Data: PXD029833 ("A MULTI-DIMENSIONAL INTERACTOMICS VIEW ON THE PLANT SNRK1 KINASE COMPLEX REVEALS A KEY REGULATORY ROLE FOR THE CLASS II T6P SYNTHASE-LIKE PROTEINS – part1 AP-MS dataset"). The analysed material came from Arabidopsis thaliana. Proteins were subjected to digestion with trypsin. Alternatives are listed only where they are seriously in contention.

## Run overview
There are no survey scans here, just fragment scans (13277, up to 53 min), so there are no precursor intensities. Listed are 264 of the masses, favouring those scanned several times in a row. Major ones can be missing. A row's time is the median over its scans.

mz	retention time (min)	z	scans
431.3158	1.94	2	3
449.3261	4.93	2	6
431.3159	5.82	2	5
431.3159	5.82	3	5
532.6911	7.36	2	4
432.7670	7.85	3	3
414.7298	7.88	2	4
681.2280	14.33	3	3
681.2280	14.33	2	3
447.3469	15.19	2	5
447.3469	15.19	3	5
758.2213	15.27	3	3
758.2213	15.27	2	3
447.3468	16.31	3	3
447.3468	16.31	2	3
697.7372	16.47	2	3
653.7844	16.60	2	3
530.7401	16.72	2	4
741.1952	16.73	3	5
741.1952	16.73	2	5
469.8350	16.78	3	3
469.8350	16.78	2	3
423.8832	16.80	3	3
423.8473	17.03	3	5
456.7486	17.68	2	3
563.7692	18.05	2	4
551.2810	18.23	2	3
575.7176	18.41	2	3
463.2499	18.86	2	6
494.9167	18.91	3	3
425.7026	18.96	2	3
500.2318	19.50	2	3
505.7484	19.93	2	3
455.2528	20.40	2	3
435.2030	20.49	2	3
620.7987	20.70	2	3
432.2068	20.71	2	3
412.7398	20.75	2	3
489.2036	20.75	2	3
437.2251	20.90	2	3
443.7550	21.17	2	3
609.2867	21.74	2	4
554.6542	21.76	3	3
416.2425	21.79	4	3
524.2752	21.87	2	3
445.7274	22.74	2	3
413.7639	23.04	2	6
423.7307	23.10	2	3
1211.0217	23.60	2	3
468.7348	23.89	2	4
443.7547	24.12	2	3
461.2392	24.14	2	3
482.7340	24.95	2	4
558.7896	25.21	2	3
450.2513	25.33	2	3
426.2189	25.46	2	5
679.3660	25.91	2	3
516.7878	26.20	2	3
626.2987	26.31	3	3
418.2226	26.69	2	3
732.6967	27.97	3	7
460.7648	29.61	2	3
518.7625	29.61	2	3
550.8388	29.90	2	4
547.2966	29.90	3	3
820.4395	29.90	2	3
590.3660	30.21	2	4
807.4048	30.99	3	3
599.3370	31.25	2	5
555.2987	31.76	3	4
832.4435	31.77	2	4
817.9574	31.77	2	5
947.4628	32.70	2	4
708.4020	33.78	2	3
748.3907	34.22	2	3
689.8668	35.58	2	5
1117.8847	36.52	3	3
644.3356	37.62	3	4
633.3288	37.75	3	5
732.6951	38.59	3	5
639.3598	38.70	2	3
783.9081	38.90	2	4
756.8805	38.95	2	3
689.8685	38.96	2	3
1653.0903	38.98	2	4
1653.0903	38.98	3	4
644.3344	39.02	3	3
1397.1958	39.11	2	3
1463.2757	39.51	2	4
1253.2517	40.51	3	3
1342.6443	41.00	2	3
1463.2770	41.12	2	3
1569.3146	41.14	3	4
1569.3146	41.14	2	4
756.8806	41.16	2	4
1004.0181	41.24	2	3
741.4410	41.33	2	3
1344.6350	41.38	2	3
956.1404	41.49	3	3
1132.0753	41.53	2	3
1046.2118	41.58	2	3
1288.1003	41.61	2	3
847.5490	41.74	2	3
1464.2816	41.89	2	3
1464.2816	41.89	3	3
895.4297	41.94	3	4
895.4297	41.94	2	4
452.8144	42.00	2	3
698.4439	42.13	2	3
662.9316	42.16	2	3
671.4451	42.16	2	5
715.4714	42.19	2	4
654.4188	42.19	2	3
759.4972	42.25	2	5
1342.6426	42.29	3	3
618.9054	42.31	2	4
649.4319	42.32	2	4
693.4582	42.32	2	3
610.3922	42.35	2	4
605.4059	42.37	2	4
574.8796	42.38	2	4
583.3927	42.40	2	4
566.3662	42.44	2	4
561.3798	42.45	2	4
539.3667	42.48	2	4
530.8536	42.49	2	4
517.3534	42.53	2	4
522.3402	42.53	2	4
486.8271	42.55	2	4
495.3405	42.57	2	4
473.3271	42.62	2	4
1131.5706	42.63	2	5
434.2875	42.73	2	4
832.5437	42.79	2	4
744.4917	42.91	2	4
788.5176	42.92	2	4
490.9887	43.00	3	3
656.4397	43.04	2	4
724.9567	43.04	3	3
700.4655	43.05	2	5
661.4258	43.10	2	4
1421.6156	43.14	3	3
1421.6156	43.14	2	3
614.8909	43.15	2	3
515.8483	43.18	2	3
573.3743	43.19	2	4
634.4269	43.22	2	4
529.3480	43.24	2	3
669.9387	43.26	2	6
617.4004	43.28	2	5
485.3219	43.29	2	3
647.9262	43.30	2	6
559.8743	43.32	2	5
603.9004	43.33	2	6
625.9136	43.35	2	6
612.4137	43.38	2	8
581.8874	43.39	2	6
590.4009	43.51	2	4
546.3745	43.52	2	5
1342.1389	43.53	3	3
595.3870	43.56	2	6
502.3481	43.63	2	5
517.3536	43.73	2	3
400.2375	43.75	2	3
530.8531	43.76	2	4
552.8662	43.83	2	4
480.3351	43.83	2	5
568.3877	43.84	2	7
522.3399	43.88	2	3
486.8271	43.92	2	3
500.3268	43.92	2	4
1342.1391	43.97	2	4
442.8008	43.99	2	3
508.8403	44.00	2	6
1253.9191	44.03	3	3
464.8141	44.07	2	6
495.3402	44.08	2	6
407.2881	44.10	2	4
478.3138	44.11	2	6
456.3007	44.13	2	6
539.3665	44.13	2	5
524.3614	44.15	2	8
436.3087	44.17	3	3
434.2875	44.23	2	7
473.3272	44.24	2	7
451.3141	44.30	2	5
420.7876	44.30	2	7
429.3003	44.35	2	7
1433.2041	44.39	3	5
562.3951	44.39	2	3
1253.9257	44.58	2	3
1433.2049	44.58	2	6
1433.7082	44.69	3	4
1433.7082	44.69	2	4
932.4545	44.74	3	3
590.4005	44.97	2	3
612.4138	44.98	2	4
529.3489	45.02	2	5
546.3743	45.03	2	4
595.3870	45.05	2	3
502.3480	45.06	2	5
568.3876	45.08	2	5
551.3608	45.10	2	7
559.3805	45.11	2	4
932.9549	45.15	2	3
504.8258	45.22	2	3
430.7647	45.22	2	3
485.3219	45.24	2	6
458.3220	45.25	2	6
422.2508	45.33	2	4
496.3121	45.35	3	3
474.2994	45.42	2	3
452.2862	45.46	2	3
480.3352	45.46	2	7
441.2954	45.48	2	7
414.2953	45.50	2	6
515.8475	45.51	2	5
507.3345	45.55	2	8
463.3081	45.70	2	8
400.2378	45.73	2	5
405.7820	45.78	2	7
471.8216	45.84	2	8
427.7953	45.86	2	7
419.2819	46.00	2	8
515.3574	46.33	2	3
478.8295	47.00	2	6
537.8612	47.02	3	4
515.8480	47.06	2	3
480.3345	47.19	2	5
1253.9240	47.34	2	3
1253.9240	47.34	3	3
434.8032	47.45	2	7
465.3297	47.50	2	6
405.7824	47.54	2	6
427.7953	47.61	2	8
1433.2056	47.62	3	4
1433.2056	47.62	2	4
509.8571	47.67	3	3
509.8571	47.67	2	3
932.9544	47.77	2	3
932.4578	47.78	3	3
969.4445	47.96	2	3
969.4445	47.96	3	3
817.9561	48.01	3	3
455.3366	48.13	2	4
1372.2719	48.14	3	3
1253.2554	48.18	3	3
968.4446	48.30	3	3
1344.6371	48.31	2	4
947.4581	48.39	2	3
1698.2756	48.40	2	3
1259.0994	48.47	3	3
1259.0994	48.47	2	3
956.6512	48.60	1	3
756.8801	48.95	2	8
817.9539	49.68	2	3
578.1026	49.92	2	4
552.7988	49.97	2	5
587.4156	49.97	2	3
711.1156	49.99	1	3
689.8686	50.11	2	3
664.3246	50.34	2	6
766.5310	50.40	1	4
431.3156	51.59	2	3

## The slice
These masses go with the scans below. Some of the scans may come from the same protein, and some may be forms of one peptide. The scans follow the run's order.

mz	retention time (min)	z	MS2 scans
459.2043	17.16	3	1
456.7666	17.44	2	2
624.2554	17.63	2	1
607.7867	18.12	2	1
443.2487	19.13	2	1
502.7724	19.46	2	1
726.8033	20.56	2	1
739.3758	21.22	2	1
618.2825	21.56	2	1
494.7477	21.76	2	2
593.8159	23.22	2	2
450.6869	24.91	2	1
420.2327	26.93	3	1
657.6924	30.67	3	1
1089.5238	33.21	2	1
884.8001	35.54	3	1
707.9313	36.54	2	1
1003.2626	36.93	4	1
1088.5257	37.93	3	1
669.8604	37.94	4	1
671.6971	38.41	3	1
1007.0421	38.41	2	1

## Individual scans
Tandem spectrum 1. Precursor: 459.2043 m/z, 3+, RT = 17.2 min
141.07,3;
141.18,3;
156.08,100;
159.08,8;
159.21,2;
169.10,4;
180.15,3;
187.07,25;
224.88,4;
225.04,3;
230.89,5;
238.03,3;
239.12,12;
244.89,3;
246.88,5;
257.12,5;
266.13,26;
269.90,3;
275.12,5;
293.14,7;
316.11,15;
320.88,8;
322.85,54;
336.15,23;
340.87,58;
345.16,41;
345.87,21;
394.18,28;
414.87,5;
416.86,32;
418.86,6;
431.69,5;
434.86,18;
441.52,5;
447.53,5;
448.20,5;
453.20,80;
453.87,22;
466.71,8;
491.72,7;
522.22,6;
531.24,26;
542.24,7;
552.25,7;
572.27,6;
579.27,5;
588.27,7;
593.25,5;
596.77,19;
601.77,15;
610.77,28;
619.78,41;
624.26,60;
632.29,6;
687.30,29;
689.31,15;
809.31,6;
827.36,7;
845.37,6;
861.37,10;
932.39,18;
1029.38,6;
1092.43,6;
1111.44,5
Best hit: KGEEAGDGTHTHH (99%)
Protein: hypothetical protein (AXX17_At2g45470, A0A178VQ28)
Fragment ions:
156.08	y1
453.20	parent-H2O+++
624.26	y12++
345.16	y6++
687.30	b7
394.18	y3
610.77	b12++
531.24	y4
266.13	y4++
187.07	int GE
336.15	y6-H2O++
932.39	y9
601.77	b12-H2O++
316.11	int GEE
689.31	y6
239.12	int TH
861.37	y8
159.08	int GT
466.71	y9++
491.72	b10++
293.14	y2
827.36	b9-H2O
542.24	b11++
572.27	b6
632.29	y5
522.22	y10-H2O++
845.37	b9
275.12	y2-H2O
257.12	y4-H2O++
169.10	b2-NH3
141.07	int GT-H2O

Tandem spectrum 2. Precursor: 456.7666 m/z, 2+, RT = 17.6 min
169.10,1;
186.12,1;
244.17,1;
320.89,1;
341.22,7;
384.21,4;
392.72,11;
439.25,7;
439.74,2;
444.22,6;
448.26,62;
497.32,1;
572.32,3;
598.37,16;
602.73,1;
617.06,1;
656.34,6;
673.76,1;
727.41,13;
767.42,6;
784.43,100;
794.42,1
Best hit: KGETRPPK (99%)
Protein: Chaperone DnaJ-domain superfamily protein (At5g22080, Q9C580)
Fragment ions:
784.43	y7
448.26	parent-NH3++
598.37	y5
727.41	y6
392.72	y7++
341.22	y3
444.22	int GETR
384.21	y7-NH3++
572.32	b5
497.32	y4
169.10	b2-NH3
244.17	y2
186.12	b2

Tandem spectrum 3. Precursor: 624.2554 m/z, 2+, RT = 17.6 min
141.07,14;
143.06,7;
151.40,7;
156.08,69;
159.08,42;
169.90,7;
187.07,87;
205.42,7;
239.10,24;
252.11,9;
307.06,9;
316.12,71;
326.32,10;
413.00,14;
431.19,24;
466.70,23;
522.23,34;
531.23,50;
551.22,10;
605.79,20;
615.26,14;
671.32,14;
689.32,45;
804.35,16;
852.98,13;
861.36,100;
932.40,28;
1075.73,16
Compared with scan 1, the neutral mass is about 128.09 Da lighter. Recurring here: scan 1's y1, y6, y8, y9 and y9++.
Best hit: GEEAGDGTHTHH (99%)
Protein: hypothetical protein (AXX17_At2g45470, A0A178VQ28)
Fragment ions:
861.36	y8
187.07	b2
316.12	b3
156.08	y1
531.23	y10++
689.32	y6
159.08	a2
522.23	y10-H2O++
932.40	y9
431.19	y8++
466.70	y9++
804.35	y7
615.26	parent-H2O++

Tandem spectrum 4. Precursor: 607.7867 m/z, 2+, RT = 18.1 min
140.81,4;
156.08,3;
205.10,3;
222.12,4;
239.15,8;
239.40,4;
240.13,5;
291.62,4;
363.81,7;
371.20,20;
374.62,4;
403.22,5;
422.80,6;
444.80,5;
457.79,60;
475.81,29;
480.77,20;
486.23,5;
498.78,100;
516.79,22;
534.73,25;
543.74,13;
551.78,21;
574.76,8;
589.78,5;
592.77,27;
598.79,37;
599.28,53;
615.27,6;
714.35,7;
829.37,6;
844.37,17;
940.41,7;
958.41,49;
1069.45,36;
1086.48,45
Best hit: KQEDVEDSHK (99%)
Protein: Cell division cycle 5-like protein (CDC5, P92948)
Fragment ions:
599.28	parent-NH3++
958.41	y8
1086.48	y9
598.79	parent-H2O++
1069.45	y9-NH3
534.73	b9++
371.20	y3
844.37	b7
543.74	y9++
239.15	b2-H2O
940.41	y8-H2O
714.35	y6
829.37	y7
615.27	y5
240.13	b2-NH3
486.23	y4

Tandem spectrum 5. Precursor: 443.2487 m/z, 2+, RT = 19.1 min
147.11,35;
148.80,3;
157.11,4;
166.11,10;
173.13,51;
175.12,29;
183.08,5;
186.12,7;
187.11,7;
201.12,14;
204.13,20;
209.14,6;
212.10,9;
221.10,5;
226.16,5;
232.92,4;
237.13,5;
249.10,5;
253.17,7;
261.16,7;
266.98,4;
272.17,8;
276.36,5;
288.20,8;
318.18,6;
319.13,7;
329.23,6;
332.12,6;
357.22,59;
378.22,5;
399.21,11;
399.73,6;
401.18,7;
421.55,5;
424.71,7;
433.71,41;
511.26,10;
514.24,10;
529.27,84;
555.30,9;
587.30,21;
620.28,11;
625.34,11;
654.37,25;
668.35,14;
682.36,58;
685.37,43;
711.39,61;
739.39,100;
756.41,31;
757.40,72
Best hit: SLRPGGGGGK (99%)
Protein: Eukaryotic translation initiation factor isoform 4G-2 (EIF(ISO)4G2, O82233)
Fragment ions:
739.39	b9
529.27	y7
711.39	a9
357.22	b3
682.36	b8
173.13	a2
685.37	y8
147.11	y1
654.37	a8
204.13	y2
201.12	b2
668.35	y8-NH3
625.34	b7
186.12	y2-H2O
187.11	y2-NH3
261.16	y3
318.18	y4
329.23	a3
399.73	y9++

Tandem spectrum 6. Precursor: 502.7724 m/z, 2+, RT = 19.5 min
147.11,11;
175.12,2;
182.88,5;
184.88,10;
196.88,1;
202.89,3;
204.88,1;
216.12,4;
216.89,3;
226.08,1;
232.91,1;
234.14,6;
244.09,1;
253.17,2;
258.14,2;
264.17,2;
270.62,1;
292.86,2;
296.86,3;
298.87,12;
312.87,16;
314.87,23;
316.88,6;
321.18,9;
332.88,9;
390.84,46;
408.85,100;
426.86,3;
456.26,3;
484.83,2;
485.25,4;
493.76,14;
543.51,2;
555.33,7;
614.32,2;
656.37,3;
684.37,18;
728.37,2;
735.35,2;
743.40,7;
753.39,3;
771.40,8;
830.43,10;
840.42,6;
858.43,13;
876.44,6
Best hit: LRGEVESSK (95%)
Protein: Nuclear-pore anchor (NUA, A4GSN8)
Fragment ions:
684.37	b6
493.76	parent-H2O++
858.43	b8
147.11	y1
830.43	a8
321.18	y3
771.40	b7
743.40	a7
555.33	b5
234.14	y2
840.42	b8-H2O
456.26	b4
656.37	a6
753.39	b7-H2O
253.17	b2-NH3
735.35	y7

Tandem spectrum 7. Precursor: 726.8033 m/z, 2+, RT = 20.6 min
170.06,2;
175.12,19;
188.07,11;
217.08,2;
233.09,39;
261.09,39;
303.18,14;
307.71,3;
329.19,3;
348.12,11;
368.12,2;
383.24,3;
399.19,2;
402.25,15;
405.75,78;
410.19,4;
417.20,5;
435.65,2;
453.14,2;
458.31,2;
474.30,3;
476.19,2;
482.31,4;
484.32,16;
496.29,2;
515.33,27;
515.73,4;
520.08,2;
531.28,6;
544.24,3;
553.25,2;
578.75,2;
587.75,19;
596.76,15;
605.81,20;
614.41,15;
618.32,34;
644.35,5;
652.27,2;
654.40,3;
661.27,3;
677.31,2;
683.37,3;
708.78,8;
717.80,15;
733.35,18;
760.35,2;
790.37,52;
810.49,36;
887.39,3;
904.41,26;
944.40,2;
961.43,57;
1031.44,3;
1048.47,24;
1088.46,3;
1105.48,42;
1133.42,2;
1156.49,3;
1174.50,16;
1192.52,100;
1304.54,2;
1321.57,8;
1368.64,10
Best hit: MESGSGNGDSEVQR (99%)
Protein: hypothetical protein (AT9943_LOCUS19623, A0A7G2FBV7) (or a close relative)
Fragment ions:
1192.52	y12
961.43	y9
790.37	y7
1105.48	y11
261.09	b2
233.09	a2
618.32	y5
904.41	y8
1048.47	y10
175.12	y1
587.75	y12-H2O++
733.35	y6
1174.50	y12-H2O
717.80	parent-H2O++
596.76	y12++
402.25	y3
303.18	y2
348.12	b3
1321.57	y13
531.28	y4
515.73	y10-H2O++
1088.46	y11-NH3
544.24	y11-H2O++
887.39	y8-NH3
1031.44	y10-NH3
1304.54	y13-NH3
944.40	y9-NH3
217.08	int ES
553.25	y11++
652.27	y13-H2O++

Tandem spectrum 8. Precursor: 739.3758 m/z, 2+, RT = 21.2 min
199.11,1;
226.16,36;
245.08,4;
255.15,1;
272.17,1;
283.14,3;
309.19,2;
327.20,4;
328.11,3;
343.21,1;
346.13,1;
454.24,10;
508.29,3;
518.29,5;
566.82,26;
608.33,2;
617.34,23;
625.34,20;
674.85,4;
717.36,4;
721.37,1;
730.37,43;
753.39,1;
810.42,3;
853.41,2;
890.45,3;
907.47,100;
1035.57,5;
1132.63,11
Best hit: EDTPKPGQPGQAPR (99%)
Protein: Small ribosomal subunit protein eS26y (RPS26A, P49206) (or a close relative)
Fragment ions:
907.47	y9
730.37	parent-H2O++
226.16	int PK
566.82	y11++
617.34	y12++
625.34	y6
1132.63	y11
454.24	y9++
1035.57	y10
518.29	y10++
327.20	int TPK
245.08	b2
674.85	y13++
508.29	int PKPGQ
810.42	y8
283.14	int PGQ
890.45	y9-NH3
328.11	b3-H2O
309.19	int TPK-H2O
608.33	y12-H2O++
853.41	b8
343.21	y3
272.17	y2
199.11	int TP
255.15	y2-NH3
346.13	b3
753.39	y7

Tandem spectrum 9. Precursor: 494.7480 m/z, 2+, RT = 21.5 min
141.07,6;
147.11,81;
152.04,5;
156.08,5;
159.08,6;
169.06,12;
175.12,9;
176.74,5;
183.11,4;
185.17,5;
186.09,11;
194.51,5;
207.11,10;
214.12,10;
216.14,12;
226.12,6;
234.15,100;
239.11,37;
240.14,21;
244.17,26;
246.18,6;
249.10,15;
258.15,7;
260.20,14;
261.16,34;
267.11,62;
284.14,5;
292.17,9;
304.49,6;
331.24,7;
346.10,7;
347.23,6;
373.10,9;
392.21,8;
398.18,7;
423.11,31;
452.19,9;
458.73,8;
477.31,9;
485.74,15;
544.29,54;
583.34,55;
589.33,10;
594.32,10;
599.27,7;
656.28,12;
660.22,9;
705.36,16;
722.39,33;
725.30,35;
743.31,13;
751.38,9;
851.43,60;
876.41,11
Best hit: HEQGFGSVK (99%)
Protein: SURP and G-patch domain-containing protein 1-like protein (At3g52120, Q94C11)
Fragment ions:
147.11	y1
267.11	b2
851.43	y8
239.11	a2
725.30	b7-H2O
722.39	y7
705.36	y7-NH3
485.74	parent-H2O++
249.10	b2-H2O
743.31	b7
656.28	b6
186.09	int QG
594.32	y6
452.19	b4
246.18	y2

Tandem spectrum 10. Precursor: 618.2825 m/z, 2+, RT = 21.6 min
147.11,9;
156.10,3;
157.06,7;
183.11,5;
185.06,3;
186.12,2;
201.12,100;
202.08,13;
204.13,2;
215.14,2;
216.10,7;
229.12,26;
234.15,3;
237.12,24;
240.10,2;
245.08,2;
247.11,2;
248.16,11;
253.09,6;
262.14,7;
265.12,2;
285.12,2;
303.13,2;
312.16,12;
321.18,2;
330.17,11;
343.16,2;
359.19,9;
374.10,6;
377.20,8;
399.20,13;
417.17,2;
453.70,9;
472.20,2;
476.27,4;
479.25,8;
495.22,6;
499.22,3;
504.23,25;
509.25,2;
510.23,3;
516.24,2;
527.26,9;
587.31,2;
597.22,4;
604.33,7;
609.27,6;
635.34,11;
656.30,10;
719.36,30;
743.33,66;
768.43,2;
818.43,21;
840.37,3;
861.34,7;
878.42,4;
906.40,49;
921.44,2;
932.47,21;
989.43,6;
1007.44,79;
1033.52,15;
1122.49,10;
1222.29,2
Best hit: DITYSEQHDK (99%)
Protein: Putative ATP-dependent RNA helicase (At2g28600, Q8RWX0)
Fragment ions:
201.12	a2
1007.44	y8
743.33	y6
906.40	y7
229.12	b2
504.23	y8++
237.12	int TY-CO
399.20	y3
312.16	b3-H2O
330.17	b3
656.30	y5
147.11	y1
453.70	y7++
527.26	y4
262.14	y2
989.43	y8-H2O
495.22	y8-H2O++
609.27	parent-H2O++
253.09	int HD
510.23	y4-NH3
215.14	int IT
265.12	int TY
247.11	int TY-H2O
509.25	y4-H2O
Likely also present: SNTNVDQVETK (2+, m/z 617.79): b2 202.08, y2 248.16, b3 303.13, y3 377.20, b4 417.17, y4 476.27, b5 516.24, y5 604.33, y6 719.36, y7 818.43, y8 932.47, y9 1033.52

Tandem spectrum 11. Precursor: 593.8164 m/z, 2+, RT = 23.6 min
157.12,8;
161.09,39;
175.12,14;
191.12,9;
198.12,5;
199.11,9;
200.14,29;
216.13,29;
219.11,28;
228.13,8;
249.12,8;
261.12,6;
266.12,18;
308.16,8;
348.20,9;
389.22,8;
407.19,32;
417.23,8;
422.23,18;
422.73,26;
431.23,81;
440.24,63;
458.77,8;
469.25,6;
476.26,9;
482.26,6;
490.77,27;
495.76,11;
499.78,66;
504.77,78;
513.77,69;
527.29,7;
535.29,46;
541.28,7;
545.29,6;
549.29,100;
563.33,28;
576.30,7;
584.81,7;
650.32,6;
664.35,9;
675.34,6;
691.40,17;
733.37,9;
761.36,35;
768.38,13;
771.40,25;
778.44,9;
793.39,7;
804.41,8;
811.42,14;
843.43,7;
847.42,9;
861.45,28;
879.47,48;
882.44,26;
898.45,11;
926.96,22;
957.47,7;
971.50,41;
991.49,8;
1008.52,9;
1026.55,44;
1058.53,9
Best hit: KSPLHQSTFAA (99%)
Protein: Protein HAIKU1 (IKU1, O82170)
Fragment ions:
549.29	b10++
431.23	b8-H2O++
504.77	b9-H2O++
513.77	b9++
440.24	b8++
879.47	b8
1026.55	b9
971.50	y9
161.09	y2
761.36	y7
407.19	int STFA
216.13	b2
219.11	int FA
861.45	b8-H2O
563.33	b5
266.12	int HQ
691.40	b6
1058.53	y10
199.11	b2-NH3
476.26	int PLHQ
191.12	int FA-CO
778.44	b7
1008.52	b9-H2O
664.35	int PLHQST
348.20	int PLH
249.12	int TF
308.16	y3
584.81	parent-H2O++
198.12	b2-H2O

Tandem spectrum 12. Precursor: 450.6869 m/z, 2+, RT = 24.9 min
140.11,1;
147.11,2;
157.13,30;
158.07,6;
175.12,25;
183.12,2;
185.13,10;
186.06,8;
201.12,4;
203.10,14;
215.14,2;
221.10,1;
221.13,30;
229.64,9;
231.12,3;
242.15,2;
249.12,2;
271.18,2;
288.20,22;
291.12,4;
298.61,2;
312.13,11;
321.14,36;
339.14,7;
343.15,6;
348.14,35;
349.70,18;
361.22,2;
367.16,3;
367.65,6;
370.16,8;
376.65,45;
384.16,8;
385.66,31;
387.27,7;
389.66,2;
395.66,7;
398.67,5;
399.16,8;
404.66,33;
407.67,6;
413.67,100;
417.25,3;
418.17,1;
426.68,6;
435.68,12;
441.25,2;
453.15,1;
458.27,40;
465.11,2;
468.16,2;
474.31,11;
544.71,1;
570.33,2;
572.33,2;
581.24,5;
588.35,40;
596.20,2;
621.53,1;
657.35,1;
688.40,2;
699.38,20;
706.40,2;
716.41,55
Best hit: no reliable match

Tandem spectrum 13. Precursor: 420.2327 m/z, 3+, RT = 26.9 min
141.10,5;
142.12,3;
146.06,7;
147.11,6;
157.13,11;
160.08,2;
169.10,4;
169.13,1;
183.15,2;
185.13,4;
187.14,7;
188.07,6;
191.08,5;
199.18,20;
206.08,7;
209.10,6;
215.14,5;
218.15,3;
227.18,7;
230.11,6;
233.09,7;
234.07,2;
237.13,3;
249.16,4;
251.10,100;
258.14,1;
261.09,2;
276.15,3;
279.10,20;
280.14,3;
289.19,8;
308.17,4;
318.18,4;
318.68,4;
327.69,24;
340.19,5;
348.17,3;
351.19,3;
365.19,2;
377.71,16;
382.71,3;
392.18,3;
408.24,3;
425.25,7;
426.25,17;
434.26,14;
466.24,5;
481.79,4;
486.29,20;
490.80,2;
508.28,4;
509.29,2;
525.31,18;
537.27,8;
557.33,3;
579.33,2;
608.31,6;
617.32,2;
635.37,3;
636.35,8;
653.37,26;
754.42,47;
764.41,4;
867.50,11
Best hit: DYILTQVHAAK (99%)
Protein: Chaperone DnaJ-domain superfamily protein (At5g22080, Q9C580)
Fragment ions:
251.10	a2
754.42	y7
653.37	y6
199.18	int IL-CO
279.10	b2
525.31	y5
426.25	y4
377.71	y7++
434.26	y8++
867.50	y8
289.19	y3
636.35	y6-NH3
425.25	y8-H2O++
227.18	int IL
187.14	int LT-CO
147.11	y1
209.10	int HA
230.11	int TQ
215.14	int LT
466.24	int TQVH
318.68	y6-NH3++
308.17	int VHA
481.79	y9-H2O++
280.14	int HAA
237.13	int VH
408.24	y4-H2O
218.15	y2
392.18	b3
365.19	int QVH
261.09	b2-H2O
490.80	y9++

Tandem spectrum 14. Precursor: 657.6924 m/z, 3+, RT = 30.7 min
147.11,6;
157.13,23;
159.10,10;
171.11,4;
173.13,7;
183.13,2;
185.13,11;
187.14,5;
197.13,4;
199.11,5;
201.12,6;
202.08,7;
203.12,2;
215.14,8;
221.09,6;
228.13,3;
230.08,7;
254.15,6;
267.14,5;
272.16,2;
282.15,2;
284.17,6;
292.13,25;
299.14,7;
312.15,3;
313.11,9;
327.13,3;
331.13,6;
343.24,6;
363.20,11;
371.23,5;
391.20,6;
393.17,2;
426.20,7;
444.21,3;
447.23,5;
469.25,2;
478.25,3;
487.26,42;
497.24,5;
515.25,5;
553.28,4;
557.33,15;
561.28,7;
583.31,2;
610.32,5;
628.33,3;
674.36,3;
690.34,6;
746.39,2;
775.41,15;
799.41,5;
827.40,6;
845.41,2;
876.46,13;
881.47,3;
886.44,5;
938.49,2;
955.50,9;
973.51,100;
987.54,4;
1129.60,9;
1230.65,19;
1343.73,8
Best hit: ALNDTIITGVPTTINYHK (99%)
Protein: Biotin carboxylase, chloroplastic (CAC2, O04983)
Fragment ions:
973.51	y8
487.26	y8++
157.13	a2
1230.65	y11
775.41	y6
876.46	y7
185.13	b2
955.50	y8-H2O
313.11	int NDT-H2O
1129.60	y10
215.14	int TI
1343.73	y12
561.28	y4
202.08	int ND-CO
230.08	int ND
254.15	int GVP
331.13	int NDT
690.34	int PTTINY
284.17	y2
391.20	int INY
147.11	y1
199.11	int PT
497.24	b5-H2O
187.14	int TI-CO
610.32	b6-H2O
515.25	b5
447.23	y3
371.23	int ITGV
197.13	int VP
171.11	int PT-CO
674.36	y5
478.25	y8-H2O++
881.47	b9-H2O
228.13	int LN
444.21	int LNDT
628.33	b6
272.16	int ITG
282.15	b3-NH3

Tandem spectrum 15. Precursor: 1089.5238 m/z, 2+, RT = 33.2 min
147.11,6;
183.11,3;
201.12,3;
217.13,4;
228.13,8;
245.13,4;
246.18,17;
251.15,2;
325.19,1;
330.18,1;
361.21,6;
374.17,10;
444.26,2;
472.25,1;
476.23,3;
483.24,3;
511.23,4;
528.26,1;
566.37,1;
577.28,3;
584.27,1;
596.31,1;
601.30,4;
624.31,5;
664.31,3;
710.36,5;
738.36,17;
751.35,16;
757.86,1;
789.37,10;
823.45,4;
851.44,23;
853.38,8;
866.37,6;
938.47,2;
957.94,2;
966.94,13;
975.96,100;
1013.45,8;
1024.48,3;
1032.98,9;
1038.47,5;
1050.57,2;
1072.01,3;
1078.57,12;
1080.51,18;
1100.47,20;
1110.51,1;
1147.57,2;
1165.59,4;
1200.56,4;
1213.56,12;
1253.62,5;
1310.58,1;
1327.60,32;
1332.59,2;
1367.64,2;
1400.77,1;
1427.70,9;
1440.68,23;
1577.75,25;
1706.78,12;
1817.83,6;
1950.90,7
Best hit: LNPFEHLNLSFDSSTDDVK (99%)
Protein: Chaperone DnaJ-domain superfamily protein (At5g22080, Q9C580)
Fragment ions:
975.96	y17++
1327.60	y12
1577.75	y14
1440.68	y13
851.44	b7
1100.47	y10
1080.51	parent-H2O++
246.18	y2
738.36	b6
751.35	y7
966.94	b17++
1706.78	y15
1078.57	b9
1213.56	y11
374.17	int PFE
789.37	y14++
1427.70	b12
1032.98	y18++
228.13	b2
1013.45	y9
1950.90	y17
361.21	y3
1817.83	b16
147.11	y1
866.37	y8
710.36	a6
624.31	int PFEHL
823.45	a7
601.30	b5
511.23	int PFEH
245.13	int PF
217.13	int PF-CO
1165.59	b10
476.23	y4
664.31	y6
183.11	int LS-H2O
201.12	int LS
1024.48	y18-NH3++
577.28	y5
1050.57	a9
251.15	int HL
444.26	a4
957.94	b17-H2O++
325.19	b3
472.25	b4
1310.58	y12-NH3
757.86	b13++
584.27	b5-NH3

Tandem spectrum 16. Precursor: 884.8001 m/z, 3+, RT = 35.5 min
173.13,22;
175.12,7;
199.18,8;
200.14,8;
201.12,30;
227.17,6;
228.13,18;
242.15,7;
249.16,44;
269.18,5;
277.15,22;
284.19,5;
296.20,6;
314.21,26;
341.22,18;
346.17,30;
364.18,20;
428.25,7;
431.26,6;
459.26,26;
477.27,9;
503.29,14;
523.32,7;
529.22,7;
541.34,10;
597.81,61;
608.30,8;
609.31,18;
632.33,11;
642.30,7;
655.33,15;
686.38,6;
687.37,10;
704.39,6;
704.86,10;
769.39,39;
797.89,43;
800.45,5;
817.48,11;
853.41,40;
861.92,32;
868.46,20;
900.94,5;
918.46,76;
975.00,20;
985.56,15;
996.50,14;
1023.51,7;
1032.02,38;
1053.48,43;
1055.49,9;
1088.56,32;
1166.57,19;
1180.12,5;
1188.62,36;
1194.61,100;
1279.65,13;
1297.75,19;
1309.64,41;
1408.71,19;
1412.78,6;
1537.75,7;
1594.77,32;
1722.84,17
Best hit: YISILNIIQGEVDPTQVHESLQR (90%)
Protein: Tubulin gamma-2 chain (TUBG2, P38558) (or a close relative)
Fragment ions:
1194.61	y10
918.46	y16++
597.81	y10++
249.16	a2
797.89	y14++
1309.64	y11
853.41	y15-NH3++
769.39	y6
1032.02	y18++
1188.62	y21++
1594.77	y14
861.92	y15++
1088.56	y19++
346.17	b3-H2O
201.12	int IS
459.26	b4-H2O
314.21	int ISI
277.15	b2
173.13	int IS-CO
364.18	b3
975.00	y17++
868.46	y7
1408.71	y12
228.13	int LN
341.22	int ILN
1722.84	y15
655.33	y11++
503.29	y4
632.33	y5
817.48	b7
704.86	y12++
687.37	b6-NH3
477.27	b4
199.18	int IL-CO
200.14	int LN-CO
1537.75	y13
1023.51	y18-NH3++
242.15	int IQ
175.12	y1
227.17	int IL
296.20	int ISI-H2O
704.39	b6
686.38	b6-H2O
800.45	b7-NH3

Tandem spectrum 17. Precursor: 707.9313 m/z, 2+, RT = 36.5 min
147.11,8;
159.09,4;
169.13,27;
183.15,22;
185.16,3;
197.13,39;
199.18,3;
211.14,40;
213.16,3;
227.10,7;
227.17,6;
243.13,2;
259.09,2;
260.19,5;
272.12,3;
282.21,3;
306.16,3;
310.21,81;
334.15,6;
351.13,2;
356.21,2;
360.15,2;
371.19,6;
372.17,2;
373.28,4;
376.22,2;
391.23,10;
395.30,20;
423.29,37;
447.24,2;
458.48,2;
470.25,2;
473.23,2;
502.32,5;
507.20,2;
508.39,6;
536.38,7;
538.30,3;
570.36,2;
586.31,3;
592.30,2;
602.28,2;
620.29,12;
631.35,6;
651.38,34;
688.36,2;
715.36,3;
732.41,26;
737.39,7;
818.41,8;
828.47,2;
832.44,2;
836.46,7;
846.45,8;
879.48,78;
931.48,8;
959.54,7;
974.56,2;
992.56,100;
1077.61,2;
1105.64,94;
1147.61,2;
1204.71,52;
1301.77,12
Best hit: LPVIIFTEELLK (99%)
Protein: E3 ubiquitin-protein ligase AIP2 (AIP2, Q8RXD3)
Fragment ions:
992.56	y8
1105.64	y9
310.21	b3
879.48	y7
1204.71	y10
211.14	b2
197.13	int PV
423.29	b4
651.38	y11++
169.13	int PV-CO
732.41	y6
183.15	a2
395.30	a4
1301.77	y11
147.11	y1
536.38	b5
227.17	int II
508.39	a5
260.19	y2
502.32	y4
373.28	y3
199.18	int II-CO
213.16	int VI
185.16	int VI-CO
282.21	a3
507.20	int FTEE
243.13	int EL
570.36	int PVIIF
259.09	int EE
356.21	int ELL
372.17	int EEL

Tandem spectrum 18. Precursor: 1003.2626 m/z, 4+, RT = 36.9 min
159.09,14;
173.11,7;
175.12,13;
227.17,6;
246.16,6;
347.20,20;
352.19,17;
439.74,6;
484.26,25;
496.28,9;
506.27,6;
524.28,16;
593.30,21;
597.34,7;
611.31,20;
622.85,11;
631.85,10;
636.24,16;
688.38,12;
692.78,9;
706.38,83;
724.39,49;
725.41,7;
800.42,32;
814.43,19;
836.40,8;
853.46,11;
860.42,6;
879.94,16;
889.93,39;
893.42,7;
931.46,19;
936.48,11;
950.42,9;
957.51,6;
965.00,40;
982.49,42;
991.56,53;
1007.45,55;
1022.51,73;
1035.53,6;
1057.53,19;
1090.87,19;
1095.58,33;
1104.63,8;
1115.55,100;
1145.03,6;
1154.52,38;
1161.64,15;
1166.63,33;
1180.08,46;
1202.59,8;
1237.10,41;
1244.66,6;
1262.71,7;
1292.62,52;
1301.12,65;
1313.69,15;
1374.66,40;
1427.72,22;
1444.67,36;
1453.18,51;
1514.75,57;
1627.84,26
Best hit: TLHTASIPGLLGTFQNEWDGLMLSNFALEQQLHTAR (99%)
Protein: Pre-mRNA-processing factor 19 homolog 2 (PRP19B, O22785)
Fragment ions:
1115.55	y19++
706.38	b7-H2O
1022.51	y18++
1301.12	y22++
1514.75	y13
991.56	b10
1292.62	y22-NH3++
724.39	b7
1180.08	y20++
982.49	y8
1237.10	y21++
965.00	y17++
1374.66	y23++
1444.67	y25-H2O++
1166.63	y10
1095.58	y9
1627.84	y14
484.26	y4
1427.72	y12
593.30	b6-H2O
611.31	b6
347.20	y3
814.43	y14++
352.19	b3
879.94	y15++
524.28	b5
1161.64	b12
1313.69	y11
159.09	Imm-W
175.12	y1
936.48	y16++
853.46	y7
622.85	b13-H2O++
631.85	b13++
496.28	b10++
1104.63	b11
1262.71	b13
725.41	y6
597.34	y5
227.17	int LL
506.27	b5-H2O
246.16	y2
439.74	b9++

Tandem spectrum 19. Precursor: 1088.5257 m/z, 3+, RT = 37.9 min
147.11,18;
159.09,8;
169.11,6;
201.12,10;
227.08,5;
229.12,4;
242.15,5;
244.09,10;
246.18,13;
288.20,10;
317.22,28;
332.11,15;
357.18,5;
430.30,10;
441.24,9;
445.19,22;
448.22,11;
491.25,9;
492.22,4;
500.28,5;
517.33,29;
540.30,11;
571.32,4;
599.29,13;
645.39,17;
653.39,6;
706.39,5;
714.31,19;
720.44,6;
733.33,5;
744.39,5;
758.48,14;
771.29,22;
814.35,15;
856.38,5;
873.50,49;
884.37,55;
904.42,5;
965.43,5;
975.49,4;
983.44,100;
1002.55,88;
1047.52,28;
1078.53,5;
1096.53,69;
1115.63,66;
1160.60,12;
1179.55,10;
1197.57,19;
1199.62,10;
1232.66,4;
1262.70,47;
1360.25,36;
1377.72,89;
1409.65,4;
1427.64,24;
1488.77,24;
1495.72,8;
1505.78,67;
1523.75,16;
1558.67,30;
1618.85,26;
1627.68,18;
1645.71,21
Best hit: TDHTGGSDIVLTDDMSLQDFLEDLQSLAVK (99%)
Protein: Protein transport protein SEC23 G (SEC23G, Q84WI4)
Fragment ions:
983.44	b10
1377.72	y12
1002.55	y9
1096.53	b11
1505.78	y13
1115.63	y10
884.37	b9
873.50	y8
1262.70	y11
1558.67	b15
517.33	y5
317.22	y3
1618.85	y14
1427.64	b14
1488.77	y13-NH3
445.19	int LTDD
771.29	b8
1645.71	b16
1197.57	b12
714.31	b14++
1627.68	b16-H2O
147.11	y1
645.39	y6
814.35	b16-H2O++
332.11	int TDD
758.48	y7
246.18	y2
599.29	b12++
430.30	y4
201.12	int SL
1179.55	b12-H2O
244.09	int QD
856.38	a9
242.15	int LQ
1078.53	b11-H2O
744.39	y13-H2O++
965.43	b10-H2O
357.18	int LQD
492.22	b10++
229.12	int DI

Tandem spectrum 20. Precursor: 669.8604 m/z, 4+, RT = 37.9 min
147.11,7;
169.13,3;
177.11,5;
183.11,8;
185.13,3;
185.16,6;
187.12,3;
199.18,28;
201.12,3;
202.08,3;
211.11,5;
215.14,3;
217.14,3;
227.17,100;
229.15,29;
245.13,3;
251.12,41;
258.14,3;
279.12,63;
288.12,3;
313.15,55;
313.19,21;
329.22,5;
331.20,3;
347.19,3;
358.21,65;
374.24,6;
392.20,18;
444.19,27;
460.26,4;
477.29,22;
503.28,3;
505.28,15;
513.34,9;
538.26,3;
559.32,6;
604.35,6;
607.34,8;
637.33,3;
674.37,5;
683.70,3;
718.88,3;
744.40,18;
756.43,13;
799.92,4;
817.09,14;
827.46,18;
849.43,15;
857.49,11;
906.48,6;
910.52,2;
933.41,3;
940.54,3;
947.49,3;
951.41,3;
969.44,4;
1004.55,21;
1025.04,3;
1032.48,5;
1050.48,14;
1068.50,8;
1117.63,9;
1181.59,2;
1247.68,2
Best hit: INSEALHVITYSTELFLHFLAEK as its M+1 isotope (90%)
Protein: Transcription factor CBF/NF-Y/archaeal histone domain-containing protein (C24_LOCUS24352, A0A5S9YAH7)
Fragment ions:
1004.55	y8
744.40	y6
857.49	y7
1117.63	y9
607.34	y5
147.11	y1
559.32	y9++
906.48	y15++
674.37	y11++
211.11	b2-NH3
947.49	y16-NH3++
347.19	y3
258.14	y2-H2O

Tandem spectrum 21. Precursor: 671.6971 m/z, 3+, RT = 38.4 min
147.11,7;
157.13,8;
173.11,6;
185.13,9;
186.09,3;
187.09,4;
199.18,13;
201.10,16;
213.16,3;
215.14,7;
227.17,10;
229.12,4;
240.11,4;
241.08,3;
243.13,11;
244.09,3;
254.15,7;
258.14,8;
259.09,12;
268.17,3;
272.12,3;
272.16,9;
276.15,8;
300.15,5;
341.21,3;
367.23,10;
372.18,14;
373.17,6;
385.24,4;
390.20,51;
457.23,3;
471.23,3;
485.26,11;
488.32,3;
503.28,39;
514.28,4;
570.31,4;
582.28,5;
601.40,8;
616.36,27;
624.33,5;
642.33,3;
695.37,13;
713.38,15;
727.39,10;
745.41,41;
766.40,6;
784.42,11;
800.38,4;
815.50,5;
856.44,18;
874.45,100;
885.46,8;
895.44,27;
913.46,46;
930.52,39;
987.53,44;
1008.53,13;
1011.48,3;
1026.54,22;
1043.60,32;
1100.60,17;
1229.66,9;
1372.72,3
Best hit: IATVEQAAELIEELINEK (99%)
Protein: Acyl carrier protein 1, chloroplastic (ACP1, P11829)
Fragment ions:
874.45	y7
390.20	y3
913.46	b9
987.53	y8
745.41	y6
503.28	y4
895.44	b9-H2O
616.36	y5
1026.54	b10
856.44	y7-H2O
1100.60	y9
713.38	b7
372.18	int IEE
1008.53	b10-H2O
199.18	int LI-CO
695.37	b7-H2O
259.09	int EE
784.42	b8
243.13	int EL
485.26	y8-H2O++
227.17	int LI
367.23	b4-H2O
727.39	y6-H2O
1229.66	y10
185.13	b2
272.16	int ATV
885.46	a9
157.13	a2
276.15	y2
258.14	y2-H2O
254.15	int ATV-H2O
147.11	y1
215.14	int EL-CO
373.17	y3-NH3
766.40	b8-H2O
624.33	b6-H2O
385.24	b4
514.28	b5
229.12	int VE
187.09	y3-NH3++
241.08	int EE-H2O
244.09	int NE
268.17	b3-H2O
341.21	int LIN
272.12	int AAE

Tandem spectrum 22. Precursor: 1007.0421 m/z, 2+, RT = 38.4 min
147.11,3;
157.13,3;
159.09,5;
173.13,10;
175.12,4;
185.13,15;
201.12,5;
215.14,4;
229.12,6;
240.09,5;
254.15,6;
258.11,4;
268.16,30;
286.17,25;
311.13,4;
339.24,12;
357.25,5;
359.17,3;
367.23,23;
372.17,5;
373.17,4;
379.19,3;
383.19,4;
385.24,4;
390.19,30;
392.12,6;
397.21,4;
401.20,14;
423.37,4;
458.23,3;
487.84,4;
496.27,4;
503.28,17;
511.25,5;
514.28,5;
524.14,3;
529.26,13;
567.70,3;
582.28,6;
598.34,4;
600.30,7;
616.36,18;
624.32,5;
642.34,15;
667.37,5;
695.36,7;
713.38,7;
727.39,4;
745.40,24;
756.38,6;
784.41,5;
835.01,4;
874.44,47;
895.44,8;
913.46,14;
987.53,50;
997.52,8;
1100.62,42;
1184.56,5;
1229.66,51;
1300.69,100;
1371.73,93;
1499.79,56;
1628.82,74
Same neutral mass as scan 21, in a different charge state and at about the same time. The peaks in common include that scan's y3, y4, y5, y6, y7, y8, y9 and y10.
Best hit: IATVEQAAELIEELINEK (99%)
Protein: Acyl carrier protein 1, chloroplastic (ACP1, P11829)
Fragment ions:
1300.69	y11
1371.73	y12
1628.82	y14
1499.79	y13
1229.66	y10
987.53	y8
874.44	y7
1100.62	y9
390.19	y3
268.16	b3-H2O
286.17	b3
745.40	y6
367.23	b4-H2O
616.36	y5
503.28	y4
185.13	b2
642.34	b6
401.20	int ATVE
913.46	b9
173.13	int TV-CO
895.44	b9-H2O
713.38	b7
695.36	b7-H2O
229.12	int VE
201.12	int TV
372.17	int IEE
784.41	b8
514.28	b5
624.32	b6-H2O
357.25	a4
240.09	int EQ-H2O
385.24	b4
727.39	y6-H2O
258.11	int EQ
373.17	y3-NH3
496.27	b5-H2O
147.11	y1
157.13	a2

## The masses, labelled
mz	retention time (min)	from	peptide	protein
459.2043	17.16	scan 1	KGEEAGDGTHTHH	hypothetical protein (A0A178VQ28)
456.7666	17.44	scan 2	KGETRPPK	Chaperone DnaJ-domain superfamily protein (Q9C580)
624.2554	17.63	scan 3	GEEAGDGTHTHH	hypothetical protein (A0A178VQ28)
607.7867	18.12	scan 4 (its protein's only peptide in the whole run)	KQEDVEDSHK	CDC5 (rests on one peptide)
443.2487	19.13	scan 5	SLRPGGGGGK	EIF(ISO)4G2
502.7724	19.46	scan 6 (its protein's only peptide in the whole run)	LRGEVESSK	NUA (rests on one peptide)
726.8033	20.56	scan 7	MESGSGNGDSEVQR	hypothetical protein (A0A7G2FBV7) (or a close relative)
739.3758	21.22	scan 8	EDTPKPGQPGQAPR	RPS26A (or a close relative)
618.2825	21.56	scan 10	DITYSEQHDK	Putative ATP-dependent RNA helicase (Q8RWX0)
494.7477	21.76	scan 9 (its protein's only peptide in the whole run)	HEQGFGSVK	At3g52120 (rests on one peptide)
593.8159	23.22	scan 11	KSPLHQSTFAA	IKU1
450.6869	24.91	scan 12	not assigned	-
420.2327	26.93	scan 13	DYILTQVHAAK	Chaperone DnaJ-domain superfamily protein (Q9C580)
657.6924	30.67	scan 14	ALNDTIITGVPTTINYHK	CAC2
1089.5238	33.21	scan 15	LNPFEHLNLSFDSSTDDVK	Chaperone DnaJ-domain superfamily protein (Q9C580)
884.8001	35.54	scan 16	YISILNIIQGEVDPTQVHESLQR	TUBG2 (or a close relative)
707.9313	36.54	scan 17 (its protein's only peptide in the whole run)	LPVIIFTEELLK	AIP2 (rests on one peptide)
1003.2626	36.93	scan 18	TLHTASIPGLLGTFQNEWDGLMLSNFALEQQLHTAR	PRP19B
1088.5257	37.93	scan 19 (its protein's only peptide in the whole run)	TDHTGGSDIVLTDDMSLQDFLEDLQSLAVK	SEC23G (rests on one peptide)
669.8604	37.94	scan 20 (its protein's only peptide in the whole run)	INSEALHVITYSTELFLHFLAEK as its M+1 isotope	Transcription factor CBF/NF-Y/archaeal histone domain-containing protein (A0A5S9YAH7) (rests on one peptide)
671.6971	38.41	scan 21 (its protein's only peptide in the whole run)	IATVEQAAELIEELINEK	ACP1 (rests on one peptide)
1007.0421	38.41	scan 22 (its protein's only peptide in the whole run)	IATVEQAAELIEELINEK	ACP1 (rests on one peptide)

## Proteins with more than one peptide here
- Scans 1 and 3: 2 peptides of hypothetical protein (AXX17_At2g45470, A0A178VQ28). These scans cover residues 71-83 of its 83 residues.
- Scans 2, 13 and 15: 3 peptides of Chaperone DnaJ-domain superfamily protein (At5g22080, Q9C580). These scans cover residues 37-55, 96-106 and 221-228 of its 246 residues.